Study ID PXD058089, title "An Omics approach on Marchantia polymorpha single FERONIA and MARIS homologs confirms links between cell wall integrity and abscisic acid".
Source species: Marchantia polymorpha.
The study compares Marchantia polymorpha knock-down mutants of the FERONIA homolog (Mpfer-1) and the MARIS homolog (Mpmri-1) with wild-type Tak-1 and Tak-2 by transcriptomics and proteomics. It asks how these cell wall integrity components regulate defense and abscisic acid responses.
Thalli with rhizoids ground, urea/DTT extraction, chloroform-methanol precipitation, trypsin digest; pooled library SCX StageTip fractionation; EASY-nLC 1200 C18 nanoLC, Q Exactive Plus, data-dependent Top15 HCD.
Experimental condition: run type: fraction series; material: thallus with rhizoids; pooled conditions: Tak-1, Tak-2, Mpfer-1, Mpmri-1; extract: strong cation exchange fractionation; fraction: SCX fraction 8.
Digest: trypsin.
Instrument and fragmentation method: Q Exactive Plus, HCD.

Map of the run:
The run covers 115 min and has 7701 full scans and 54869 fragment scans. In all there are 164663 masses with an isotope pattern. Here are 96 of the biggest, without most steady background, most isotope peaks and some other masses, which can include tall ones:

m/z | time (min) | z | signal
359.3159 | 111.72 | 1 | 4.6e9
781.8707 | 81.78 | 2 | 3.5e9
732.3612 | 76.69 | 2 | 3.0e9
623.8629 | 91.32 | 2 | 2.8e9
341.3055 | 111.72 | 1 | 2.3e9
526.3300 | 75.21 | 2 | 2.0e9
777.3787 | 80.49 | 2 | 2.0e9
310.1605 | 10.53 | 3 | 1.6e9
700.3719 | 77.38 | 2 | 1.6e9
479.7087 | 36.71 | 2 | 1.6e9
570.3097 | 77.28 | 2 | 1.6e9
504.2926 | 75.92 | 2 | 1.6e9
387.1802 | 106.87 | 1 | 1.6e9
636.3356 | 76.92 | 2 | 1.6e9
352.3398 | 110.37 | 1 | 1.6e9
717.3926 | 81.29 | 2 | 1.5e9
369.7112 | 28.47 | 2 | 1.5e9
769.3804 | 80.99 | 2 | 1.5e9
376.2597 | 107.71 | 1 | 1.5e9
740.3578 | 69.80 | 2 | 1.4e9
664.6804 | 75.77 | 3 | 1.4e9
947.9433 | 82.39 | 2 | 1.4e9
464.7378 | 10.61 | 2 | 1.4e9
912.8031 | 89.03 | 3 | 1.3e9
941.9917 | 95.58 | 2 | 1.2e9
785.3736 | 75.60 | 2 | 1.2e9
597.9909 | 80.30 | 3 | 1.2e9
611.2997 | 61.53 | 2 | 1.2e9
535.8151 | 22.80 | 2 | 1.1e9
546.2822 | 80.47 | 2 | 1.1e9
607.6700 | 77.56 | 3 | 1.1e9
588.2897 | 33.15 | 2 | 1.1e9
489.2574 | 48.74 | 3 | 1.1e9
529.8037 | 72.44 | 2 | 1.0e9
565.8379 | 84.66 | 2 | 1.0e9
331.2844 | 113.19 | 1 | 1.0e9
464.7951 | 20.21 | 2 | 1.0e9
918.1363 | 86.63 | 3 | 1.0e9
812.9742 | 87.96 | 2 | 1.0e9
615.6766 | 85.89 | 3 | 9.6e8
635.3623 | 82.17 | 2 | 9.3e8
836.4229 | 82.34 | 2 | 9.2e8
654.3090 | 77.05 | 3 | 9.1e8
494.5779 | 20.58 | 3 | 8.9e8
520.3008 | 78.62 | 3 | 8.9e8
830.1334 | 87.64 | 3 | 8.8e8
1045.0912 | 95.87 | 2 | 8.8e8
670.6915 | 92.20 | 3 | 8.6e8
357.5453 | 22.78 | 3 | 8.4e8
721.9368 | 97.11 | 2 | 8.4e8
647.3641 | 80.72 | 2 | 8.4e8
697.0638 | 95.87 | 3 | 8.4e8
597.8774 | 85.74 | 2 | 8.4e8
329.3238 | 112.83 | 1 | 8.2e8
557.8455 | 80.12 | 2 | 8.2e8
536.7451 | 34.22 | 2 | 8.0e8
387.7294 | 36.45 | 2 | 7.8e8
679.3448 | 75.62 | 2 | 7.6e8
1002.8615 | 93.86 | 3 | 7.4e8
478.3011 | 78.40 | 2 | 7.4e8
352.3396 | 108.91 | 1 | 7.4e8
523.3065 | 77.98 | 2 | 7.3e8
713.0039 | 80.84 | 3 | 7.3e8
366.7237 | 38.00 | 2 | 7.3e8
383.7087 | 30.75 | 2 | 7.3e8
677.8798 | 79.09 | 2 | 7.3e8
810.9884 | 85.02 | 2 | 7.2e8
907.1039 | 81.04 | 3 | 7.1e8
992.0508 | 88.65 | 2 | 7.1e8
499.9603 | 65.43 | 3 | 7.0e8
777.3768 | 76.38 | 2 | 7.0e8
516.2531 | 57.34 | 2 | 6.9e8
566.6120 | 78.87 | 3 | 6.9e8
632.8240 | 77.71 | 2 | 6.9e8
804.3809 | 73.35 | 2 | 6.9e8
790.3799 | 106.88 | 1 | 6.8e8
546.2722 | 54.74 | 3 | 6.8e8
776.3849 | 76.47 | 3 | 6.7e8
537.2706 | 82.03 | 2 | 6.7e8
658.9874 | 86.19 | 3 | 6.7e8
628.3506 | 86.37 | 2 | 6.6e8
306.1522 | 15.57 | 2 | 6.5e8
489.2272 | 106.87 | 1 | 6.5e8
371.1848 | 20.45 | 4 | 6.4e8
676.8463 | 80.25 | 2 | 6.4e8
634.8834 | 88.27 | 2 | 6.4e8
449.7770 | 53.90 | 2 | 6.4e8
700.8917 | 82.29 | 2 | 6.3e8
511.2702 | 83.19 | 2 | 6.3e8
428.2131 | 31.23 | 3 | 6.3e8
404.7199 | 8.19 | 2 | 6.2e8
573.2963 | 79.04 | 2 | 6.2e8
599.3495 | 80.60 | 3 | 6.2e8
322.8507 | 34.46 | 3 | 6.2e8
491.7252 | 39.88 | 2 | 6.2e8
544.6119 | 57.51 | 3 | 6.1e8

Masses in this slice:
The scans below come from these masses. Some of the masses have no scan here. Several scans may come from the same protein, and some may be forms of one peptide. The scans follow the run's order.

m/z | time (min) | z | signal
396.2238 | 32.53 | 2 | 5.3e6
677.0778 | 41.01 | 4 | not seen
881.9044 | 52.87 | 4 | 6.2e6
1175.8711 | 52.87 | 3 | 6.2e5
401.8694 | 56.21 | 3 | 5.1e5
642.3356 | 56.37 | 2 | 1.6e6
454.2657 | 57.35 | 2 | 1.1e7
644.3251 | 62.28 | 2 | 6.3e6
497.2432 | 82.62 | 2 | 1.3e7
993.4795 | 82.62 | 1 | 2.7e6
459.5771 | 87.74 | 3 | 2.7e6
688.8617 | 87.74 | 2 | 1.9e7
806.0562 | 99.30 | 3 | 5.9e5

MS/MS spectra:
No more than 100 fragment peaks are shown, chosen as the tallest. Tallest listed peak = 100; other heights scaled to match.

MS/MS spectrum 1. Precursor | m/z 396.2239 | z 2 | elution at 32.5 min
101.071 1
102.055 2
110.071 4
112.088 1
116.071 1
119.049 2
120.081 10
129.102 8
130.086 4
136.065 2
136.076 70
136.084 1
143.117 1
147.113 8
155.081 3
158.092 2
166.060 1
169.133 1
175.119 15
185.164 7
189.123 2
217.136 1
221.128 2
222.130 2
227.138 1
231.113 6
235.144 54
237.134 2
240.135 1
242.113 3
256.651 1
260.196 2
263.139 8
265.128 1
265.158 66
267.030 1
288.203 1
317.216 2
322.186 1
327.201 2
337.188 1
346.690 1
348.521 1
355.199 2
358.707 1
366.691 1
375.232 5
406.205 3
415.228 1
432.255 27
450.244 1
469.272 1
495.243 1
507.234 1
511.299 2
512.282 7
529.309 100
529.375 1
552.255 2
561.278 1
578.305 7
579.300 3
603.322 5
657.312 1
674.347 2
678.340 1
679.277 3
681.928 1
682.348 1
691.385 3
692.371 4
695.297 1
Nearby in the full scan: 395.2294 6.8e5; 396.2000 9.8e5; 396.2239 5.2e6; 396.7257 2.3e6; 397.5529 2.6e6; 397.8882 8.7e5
Interpretation: VYPGSLR (0.99)
Protein: Smr domain-containing protein (Mp_1g08510, A0AAF6AMY9)
Peaks accounted for:
112.088  imm(R-NH3)
136.076  imm(Y)
155.081  int. PG
158.092  y1-NH3
175.119  y1
235.144  a2
242.113  int. PGS
263.139  b2
265.158  y5++
288.203  y2
346.690  y6++
355.199  int. PGSL
375.232  y3
415.228  y4-NH3
432.255  y4
511.299  y5-H2O
512.282  y5-NH3
529.309  y5
692.371  y6

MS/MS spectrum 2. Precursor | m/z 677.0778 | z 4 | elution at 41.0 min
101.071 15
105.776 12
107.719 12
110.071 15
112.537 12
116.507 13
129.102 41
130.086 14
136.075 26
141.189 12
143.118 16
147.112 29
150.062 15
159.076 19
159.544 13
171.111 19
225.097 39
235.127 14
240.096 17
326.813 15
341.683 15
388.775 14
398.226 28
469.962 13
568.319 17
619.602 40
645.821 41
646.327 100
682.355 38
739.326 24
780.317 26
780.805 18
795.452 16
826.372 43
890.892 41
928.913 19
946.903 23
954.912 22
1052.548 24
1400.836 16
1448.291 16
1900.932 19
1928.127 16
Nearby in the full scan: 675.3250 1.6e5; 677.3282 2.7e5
Interpretation: SAGRPVNLQESSSSQREDDEEVGVK picked at isotope +2 (0.90)
Protein: CR-type domain-containing protein (AXG93_2997s1210, A0A176VQN6)
Peaks accounted for:
101.071  imm(Q)
129.102  y1-H2O
130.086  y1-NH3
147.112  y1
159.076  b2
235.127  b5++
341.683  b7++
398.226  b8++
568.319  b6
682.355  b7
795.452  b8
826.372  y15++
890.892  y16++
954.912  y17++
1052.548  b10

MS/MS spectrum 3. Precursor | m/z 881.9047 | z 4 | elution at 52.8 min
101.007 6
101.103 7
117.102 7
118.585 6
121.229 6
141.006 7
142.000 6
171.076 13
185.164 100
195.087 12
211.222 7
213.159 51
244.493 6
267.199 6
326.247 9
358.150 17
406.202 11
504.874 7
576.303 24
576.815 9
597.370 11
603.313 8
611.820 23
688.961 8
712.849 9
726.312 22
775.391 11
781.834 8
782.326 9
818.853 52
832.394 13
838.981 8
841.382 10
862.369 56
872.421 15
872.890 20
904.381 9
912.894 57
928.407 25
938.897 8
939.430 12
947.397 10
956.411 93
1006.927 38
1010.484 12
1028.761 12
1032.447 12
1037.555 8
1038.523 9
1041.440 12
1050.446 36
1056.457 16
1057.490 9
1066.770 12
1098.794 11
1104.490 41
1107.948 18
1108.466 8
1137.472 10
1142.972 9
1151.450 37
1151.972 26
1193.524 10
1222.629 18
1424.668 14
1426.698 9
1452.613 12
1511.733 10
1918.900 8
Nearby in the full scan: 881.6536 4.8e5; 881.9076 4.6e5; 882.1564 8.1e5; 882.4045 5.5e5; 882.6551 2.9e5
Interpretation: LVLDRPLDDNASDSTSTSGQGSNHQSGNTYGSSR picked at isotope +1 (0.99)
Protein: Uncharacterized protein (Mp_6g09950, A0AAF6BQF0)
Peaks accounted for:
185.164  a2
213.159  b2
326.247  b3
406.202  y4
576.303  b10++
597.370  b5
603.313  b11-NH3++
611.820  b11++
712.849  b13++
726.312  y14++
781.834  y15-NH3++
818.853  y16++
841.382  y8
862.369  y17++
904.381  y18-NH3++
912.894  y18++
928.407  y9
947.397  y19-H2O++
956.411  y19++
1006.927  y20++
1037.555  b9
1041.440  y21-H2O++
1050.446  y21++
1056.457  y10
1066.770  y31+++
1104.490  y32+++
1107.948  y22++
1142.972  y23-NH3++
1193.524  y11
1222.629  b11
1424.668  b13
1511.733  b14

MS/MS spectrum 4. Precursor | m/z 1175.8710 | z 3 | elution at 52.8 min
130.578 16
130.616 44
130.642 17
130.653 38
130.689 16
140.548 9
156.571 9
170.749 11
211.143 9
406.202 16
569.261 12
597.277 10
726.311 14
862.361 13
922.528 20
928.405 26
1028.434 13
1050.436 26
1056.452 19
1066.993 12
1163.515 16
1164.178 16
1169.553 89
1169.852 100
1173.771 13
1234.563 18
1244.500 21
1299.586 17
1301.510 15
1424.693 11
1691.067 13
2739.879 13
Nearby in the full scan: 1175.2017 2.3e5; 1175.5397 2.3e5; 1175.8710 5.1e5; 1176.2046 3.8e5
Interpretation: LVLDRPLDDNASDSTSTSGQGSNHQSGNTYGSSR picked at isotope +2 (0.90)
Protein: Uncharacterized protein (Mp_6g09950, A0AAF6BQF0)
Peaks accounted for:
406.202  y4
569.261  y5
597.277  y11++
726.311  y14++
862.361  y17++
922.528  b8
928.405  y9
1050.436  y21++
1056.452  y10
1234.563  b24++
1301.510  y26++
1424.693  b13

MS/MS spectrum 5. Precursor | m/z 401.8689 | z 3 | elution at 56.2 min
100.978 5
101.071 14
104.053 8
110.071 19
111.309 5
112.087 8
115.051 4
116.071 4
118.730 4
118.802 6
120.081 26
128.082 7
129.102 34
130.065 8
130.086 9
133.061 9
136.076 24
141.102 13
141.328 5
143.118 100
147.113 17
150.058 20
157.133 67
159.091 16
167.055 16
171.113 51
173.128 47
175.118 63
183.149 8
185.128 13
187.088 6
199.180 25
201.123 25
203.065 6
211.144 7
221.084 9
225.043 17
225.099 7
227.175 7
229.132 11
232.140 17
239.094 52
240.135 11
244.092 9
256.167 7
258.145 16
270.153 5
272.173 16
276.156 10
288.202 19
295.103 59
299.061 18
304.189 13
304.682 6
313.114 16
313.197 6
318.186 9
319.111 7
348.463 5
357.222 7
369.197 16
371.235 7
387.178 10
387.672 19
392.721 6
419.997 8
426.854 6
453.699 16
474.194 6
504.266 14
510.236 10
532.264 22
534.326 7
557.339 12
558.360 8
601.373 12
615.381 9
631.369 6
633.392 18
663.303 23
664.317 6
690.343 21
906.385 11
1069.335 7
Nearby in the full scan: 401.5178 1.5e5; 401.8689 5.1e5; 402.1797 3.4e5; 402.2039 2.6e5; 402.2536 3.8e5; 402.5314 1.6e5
Interpretation: ALLDQMYHGR (0.99)
Protein: CR-type domain-containing protein (AXG93_2997s1210, A0A176VQN6)
Peaks accounted for:
101.071  imm(Q)
104.053  imm(M)
110.071  imm(H)
112.087  imm(R-NH3)
136.076  imm(Y)
157.133  a2
175.118  y1
185.128  b2
232.140  y2
369.197  y3
387.672  y6-NH3++
453.699  y7++
510.236  y8++
532.264  y4
663.303  y5
906.385  y7

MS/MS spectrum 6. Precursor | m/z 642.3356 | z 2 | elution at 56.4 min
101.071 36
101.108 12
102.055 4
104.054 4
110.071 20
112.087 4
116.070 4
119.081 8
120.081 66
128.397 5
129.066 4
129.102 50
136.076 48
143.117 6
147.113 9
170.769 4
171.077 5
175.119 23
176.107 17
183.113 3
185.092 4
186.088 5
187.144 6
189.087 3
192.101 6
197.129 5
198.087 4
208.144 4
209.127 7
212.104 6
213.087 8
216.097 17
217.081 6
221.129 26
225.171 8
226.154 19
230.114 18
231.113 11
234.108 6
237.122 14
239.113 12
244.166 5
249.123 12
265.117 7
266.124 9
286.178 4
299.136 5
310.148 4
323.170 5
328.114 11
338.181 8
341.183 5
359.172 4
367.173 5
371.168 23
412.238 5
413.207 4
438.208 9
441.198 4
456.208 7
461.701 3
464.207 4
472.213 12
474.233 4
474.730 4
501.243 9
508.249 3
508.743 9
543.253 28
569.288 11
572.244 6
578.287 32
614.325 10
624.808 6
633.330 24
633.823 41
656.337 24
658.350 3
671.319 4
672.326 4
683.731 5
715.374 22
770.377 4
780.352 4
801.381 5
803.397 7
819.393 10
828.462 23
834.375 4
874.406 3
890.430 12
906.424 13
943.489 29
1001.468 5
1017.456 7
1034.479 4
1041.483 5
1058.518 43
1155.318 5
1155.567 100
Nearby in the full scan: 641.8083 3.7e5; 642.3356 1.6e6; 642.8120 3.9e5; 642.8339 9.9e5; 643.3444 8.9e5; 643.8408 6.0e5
Interpretation: KPDDLTLYYR (0.99)
Protein: Uncharacterized protein (Mp_6g09950, A0AAF6BQF0)
Peaks accounted for:
101.108  a1
112.087  imm(R-NH3)
136.076  imm(Y)
175.119  y1
185.092  int. PD-CO
208.144  b2-H2O
209.127  b2-NH3
213.087  int. PD
226.154  b2
323.170  b3-H2O
328.114  int. PDD
338.181  y2
341.183  b3
441.198  int. PDDL
456.208  b4
501.243  y3
569.288  b5
578.287  y9++
614.325  y4
633.330  p-H2O++
633.823  p-NH3++
715.374  y5
828.462  y6
943.489  y7
1041.483  y8-NH3
1058.518  y8
1155.567  y9

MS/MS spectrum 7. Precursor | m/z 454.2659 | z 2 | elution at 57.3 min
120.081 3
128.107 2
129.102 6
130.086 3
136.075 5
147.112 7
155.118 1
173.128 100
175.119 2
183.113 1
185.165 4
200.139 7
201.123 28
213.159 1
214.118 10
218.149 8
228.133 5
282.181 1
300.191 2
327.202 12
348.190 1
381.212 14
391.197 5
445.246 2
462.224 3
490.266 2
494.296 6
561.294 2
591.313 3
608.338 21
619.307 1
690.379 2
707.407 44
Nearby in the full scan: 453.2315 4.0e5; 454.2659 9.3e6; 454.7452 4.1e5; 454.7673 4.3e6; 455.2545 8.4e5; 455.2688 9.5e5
Interpretation: SLVNLYAK (0.99)
Protein: Smr domain-containing protein (Mp_1g08510, A0AAF6AMY9)
Peaks accounted for:
129.102  y1-H2O
130.086  y1-NH3
136.075  imm(Y)
147.112  y1
173.128  a2
183.113  b2-H2O
185.165  int. LV-CO
200.139  y2-H2O
201.123  b2
213.159  int. LV
214.118  int. VN
218.149  y2
228.133  int. NL
282.181  b3-H2O
300.191  b3
327.202  int. LVN
348.190  int. LYA
381.212  y3
391.197  int. NLY
490.266  int. VNLY
494.296  y4
591.313  y5-NH3
608.338  y5
690.379  b6
707.407  y6

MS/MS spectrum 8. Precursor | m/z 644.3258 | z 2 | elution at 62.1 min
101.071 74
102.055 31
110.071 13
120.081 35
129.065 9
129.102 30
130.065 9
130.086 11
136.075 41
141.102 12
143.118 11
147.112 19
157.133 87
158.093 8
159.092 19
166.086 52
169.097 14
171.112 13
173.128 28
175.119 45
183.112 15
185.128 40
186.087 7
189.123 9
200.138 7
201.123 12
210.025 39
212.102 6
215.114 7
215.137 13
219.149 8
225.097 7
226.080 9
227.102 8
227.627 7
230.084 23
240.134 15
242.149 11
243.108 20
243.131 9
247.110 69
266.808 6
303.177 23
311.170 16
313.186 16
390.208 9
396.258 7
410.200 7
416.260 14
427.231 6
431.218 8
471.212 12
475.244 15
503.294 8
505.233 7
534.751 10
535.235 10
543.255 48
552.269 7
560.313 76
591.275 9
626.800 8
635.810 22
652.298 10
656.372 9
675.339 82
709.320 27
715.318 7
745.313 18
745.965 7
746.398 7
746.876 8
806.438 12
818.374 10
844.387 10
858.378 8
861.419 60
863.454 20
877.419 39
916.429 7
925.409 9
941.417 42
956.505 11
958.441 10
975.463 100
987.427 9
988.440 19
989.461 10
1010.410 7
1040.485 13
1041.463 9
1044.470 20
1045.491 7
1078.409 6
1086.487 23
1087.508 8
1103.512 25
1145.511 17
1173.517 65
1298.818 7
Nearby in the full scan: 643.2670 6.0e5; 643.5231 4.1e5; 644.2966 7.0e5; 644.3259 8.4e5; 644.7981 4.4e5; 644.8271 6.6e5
Interpretation: ALQNWDGSLGAR (0.99)
Protein: Smr domain-containing protein (Mp_1g08510, A0AAF6AMY9)
Peaks accounted for:
101.071  imm(Q)
157.133  a2
158.093  y1-NH3
159.092  imm(W)
175.119  y1
185.128  b2
242.149  int. LGA
303.177  y3
313.186  b3
410.200  b4-NH3
416.260  y4
427.231  b4
431.218  y8++
503.294  y5
543.255  y10-H2O++
552.269  y10++
560.313  y6
635.810  p-NH3++
675.339  y7
844.387  y8-NH3
861.419  y8
958.441  y9-NH3
975.463  y9
1086.487  y10-NH3
1103.512  y10

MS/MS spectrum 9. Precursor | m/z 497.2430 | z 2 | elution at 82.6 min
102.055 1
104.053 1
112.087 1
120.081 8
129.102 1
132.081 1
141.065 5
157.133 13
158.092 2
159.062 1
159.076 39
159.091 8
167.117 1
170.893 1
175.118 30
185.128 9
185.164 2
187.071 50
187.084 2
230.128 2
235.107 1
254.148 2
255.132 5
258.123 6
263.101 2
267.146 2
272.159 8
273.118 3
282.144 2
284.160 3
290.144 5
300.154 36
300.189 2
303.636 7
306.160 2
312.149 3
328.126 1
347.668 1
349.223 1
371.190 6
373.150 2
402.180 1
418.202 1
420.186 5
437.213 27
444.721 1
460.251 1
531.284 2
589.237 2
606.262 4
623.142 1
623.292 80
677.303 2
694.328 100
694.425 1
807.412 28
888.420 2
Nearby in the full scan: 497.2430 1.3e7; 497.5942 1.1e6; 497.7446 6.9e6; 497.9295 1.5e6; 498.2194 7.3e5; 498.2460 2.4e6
Interpretation: DALAWFDR (0.99)
Protein: Smr domain-containing protein (Mp_1g08510, A0AAF6AMY9)
Peaks accounted for:
112.087  imm(R-NH3)
120.081  imm(F)
157.133  int. AL-CO
158.092  y1-NH3
159.076  a2
159.091  imm(W)
175.118  y1
185.128  int. AL
187.071  b2
230.128  int. AW-CO
235.107  int. FD-CO
258.123  int. AW
263.101  int. FD
272.159  a3
273.118  y2-NH3
282.144  b3-H2O
290.144  y2
300.154  b3
303.636  y4-NH3++
312.149  y4++
347.668  y5++
371.190  b4
420.186  y3-NH3
437.213  y3
606.262  y4-NH3
623.292  y4
677.303  y5-NH3
694.328  y5
807.412  y6

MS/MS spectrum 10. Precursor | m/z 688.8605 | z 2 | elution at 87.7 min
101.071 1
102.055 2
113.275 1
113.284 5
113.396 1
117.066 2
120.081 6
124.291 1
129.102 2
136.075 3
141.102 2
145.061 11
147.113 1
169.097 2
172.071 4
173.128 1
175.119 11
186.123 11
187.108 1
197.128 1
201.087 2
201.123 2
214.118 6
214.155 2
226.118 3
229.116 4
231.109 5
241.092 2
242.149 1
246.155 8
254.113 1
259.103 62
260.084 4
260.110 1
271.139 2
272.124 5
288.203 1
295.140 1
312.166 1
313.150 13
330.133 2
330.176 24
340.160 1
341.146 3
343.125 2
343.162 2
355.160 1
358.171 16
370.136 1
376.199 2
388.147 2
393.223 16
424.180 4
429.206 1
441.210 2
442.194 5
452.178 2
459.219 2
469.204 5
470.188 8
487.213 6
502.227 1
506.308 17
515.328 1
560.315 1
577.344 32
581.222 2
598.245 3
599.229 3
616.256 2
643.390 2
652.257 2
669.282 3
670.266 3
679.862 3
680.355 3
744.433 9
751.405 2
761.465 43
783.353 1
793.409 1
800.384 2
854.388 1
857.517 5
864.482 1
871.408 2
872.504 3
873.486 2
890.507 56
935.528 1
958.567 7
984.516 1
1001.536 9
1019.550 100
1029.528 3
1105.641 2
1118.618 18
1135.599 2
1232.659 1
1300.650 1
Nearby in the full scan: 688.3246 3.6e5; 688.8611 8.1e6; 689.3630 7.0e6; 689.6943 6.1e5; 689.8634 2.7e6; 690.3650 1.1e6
Interpretation: SGNVEEALALFAR (0.99)
Protein: Smr domain-containing protein (Mp_1g08510, A0AAF6AMY9)
Peaks accounted for:
102.055  imm(E)
117.066  a2
120.081  imm(F)
145.061  b2
172.071  int. GN
175.119  y1
186.123  int. NV-CO
201.087  int. EA
201.123  int. VE-CO
214.118  int. NV
229.116  int. VE
231.109  a3
241.092  b3-H2O
246.155  y2
259.103  b3
271.139  int. GNV
330.176  a4
340.160  b4-H2O
341.146  b4-NH3
343.162  int. NVE
358.171  b4
376.199  y3-NH3
393.223  y3
459.219  a5
469.204  b5-H2O
470.188  b5-NH3
487.213  b5
506.308  y4
560.315  y5-NH3
577.344  y5
598.245  b6-H2O
599.229  b6-NH3
616.256  b6
669.282  b7-H2O
670.266  b7-NH3
679.862  p-H2O++
744.433  y7-NH3
761.465  y7
783.353  b8-NH3
800.384  b8
854.388  b9-NH3
871.408  b9
872.504  y8-H2O
873.486  y8-NH3
890.507  y8
1001.536  y9-H2O
1019.550  y9
1118.618  y10
1232.659  y11

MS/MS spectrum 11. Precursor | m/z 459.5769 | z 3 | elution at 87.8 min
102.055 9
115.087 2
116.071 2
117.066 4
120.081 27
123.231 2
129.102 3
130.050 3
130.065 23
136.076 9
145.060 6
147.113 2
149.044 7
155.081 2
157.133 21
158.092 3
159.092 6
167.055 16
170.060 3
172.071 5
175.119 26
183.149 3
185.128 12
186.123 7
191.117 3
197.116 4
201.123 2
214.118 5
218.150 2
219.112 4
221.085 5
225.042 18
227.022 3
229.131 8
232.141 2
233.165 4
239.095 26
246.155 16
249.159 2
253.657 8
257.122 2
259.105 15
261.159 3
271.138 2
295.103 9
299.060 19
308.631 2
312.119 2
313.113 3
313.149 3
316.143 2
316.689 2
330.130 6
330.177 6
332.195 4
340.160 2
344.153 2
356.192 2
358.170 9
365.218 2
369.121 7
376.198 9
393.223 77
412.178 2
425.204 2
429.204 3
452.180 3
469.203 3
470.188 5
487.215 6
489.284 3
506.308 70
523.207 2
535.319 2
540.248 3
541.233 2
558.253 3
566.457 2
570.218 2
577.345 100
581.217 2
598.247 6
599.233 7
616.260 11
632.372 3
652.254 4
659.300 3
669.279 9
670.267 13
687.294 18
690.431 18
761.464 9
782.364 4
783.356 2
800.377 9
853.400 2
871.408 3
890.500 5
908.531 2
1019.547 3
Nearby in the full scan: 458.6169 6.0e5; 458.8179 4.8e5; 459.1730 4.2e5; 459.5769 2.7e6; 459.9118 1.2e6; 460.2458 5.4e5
Same neutral mass as scan 10, at another charge and at about the same time. Recurring here: that scan's y1, y2, y3, y4, y5, y7, y8 and y9.
Interpretation: SGNVEEALALFAR (0.99)
Protein: Smr domain-containing protein (Mp_1g08510, A0AAF6AMY9)
Peaks accounted for:
102.055  imm(E)
117.066  a2
120.081  imm(F)
145.060  b2
157.133  int. AL-CO
158.092  y1-NH3
172.071  int. GN
175.119  y1
185.128  int. AL
186.123  int. NV-CO
191.117  int. FA-CO
197.116  y3++
214.118  int. NV
219.112  int. FA
229.131  y2-NH3
233.165  int. LF-CO
246.155  y2
253.657  y4++
259.105  b3
261.159  int. LF
271.138  int. GNV
312.119  int. EEA-H2O
330.130  int. EEA
330.177  a4
332.195  int. ALF
340.160  b4-H2O
358.170  b4
376.198  y3-NH3
393.223  y3
469.203  b5-H2O
470.188  b5-NH3
487.215  b5
489.284  y4-NH3
506.308  y4
577.345  y5
598.247  b6-H2O
599.233  b6-NH3
616.260  b6
659.300  a7
669.279  b7-H2O
670.267  b7-NH3
687.294  b7
690.431  y6
761.464  y7
782.364  b8-H2O
783.356  b8-NH3
800.377  b8
853.400  b9-H2O
871.408  b9
890.500  y8
1019.547  y9

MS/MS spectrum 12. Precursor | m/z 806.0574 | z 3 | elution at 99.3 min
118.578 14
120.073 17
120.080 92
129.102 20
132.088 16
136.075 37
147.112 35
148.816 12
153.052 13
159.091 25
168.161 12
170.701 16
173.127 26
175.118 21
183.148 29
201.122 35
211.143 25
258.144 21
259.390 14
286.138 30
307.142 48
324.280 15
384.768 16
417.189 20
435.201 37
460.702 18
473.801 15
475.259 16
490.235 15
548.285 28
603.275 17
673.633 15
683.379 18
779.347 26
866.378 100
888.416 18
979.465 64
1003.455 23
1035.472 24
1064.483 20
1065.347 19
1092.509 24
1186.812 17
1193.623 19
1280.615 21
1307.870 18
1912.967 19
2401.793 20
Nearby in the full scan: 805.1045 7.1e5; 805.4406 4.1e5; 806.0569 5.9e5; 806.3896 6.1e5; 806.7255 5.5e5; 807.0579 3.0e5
Interpretation: DGLPLDNYTFSTLISC(+57.02)ALQC(+57.02)K (0.99)
Protein: Smr domain-containing protein (Mp_1g08510, A0AAF6AMY9)
Peaks accounted for:
120.080  imm(F)
129.102  y1-H2O
136.075  imm(Y)
147.112  y1
173.127  int. IS-CO
183.148  int. LP-CO
201.122  int. IS
211.143  int. LP
258.144  a3
286.138  b3
307.142  y2
417.189  y3-H2O
435.201  y3
490.235  y8++
548.285  y4
603.275  int. PLDNY
779.347  y6
866.378  y7
888.416  b8
979.465  y8
1280.615  y11

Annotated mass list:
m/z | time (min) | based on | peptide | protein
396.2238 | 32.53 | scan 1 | VYPGSLR | Smr domain-containing protein (A0AAF6AMY9)
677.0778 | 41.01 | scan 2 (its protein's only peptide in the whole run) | SAGRPVNLQESSSSQREDDEEVGVK picked at isotope +2 | CR-type domain-containing protein (A0A176VQN6) (rests on one peptide)
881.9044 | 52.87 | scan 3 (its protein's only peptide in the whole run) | LVLDRPLDDNASDSTSTSGQGSNHQSGNTYGSSR picked at isotope +1 | Uncharacterized protein (A0AAF6BQF0) (rests on one peptide)
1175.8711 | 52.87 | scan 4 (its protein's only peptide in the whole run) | LVLDRPLDDNASDSTSTSGQGSNHQSGNTYGSSR picked at isotope +2 | Uncharacterized protein (A0AAF6BQF0) (rests on one peptide)
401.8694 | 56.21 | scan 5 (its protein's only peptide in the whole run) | ALLDQMYHGR | CR-type domain-containing protein (A0A176VQN6) (rests on one peptide)
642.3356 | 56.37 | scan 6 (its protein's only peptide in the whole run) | KPDDLTLYYR | Uncharacterized protein (A0AAF6BQF0) (rests on one peptide)
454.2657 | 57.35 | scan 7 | SLVNLYAK | Smr domain-containing protein (A0AAF6AMY9)
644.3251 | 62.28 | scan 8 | ALQNWDGSLGAR | Smr domain-containing protein (A0AAF6AMY9)
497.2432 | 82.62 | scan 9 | DALAWFDR | Smr domain-containing protein (A0AAF6AMY9)
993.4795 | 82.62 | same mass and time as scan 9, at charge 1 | DALAWFDR | Smr domain-containing protein (A0AAF6AMY9)
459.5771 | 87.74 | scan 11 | SGNVEEALALFAR | Smr domain-containing protein (A0AAF6AMY9)
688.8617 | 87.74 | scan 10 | SGNVEEALALFAR | Smr domain-containing protein (A0AAF6AMY9)
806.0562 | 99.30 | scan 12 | DGLPLDNYTFSTLISC(+57.02)ALQC(+57.02)K | Smr domain-containing protein (A0AAF6AMY9)

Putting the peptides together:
- Scans 1, 7, 8, 9, 10, 11 and 12: 6 peptides of Smr domain-containing protein (Mp_1g08510, A0AAF6AMY9). These scans cover residues 195-206, 265-285, 289-296, 424-436, 486-493 and 649-655 of its 769 residues.
- Scans 2 and 5: 2 peptides of CR-type domain-containing protein (AXG93_2997s1210, A0A176VQN6). These scans cover residues 74-98 and 206-215 of its 220 residues.
- Scans 3, 4 and 6: 2 peptides of Uncharacterized protein (Mp_6g09950, A0AAF6BQF0). These scans cover residues 681-714 and 752-761 of its 766 residues.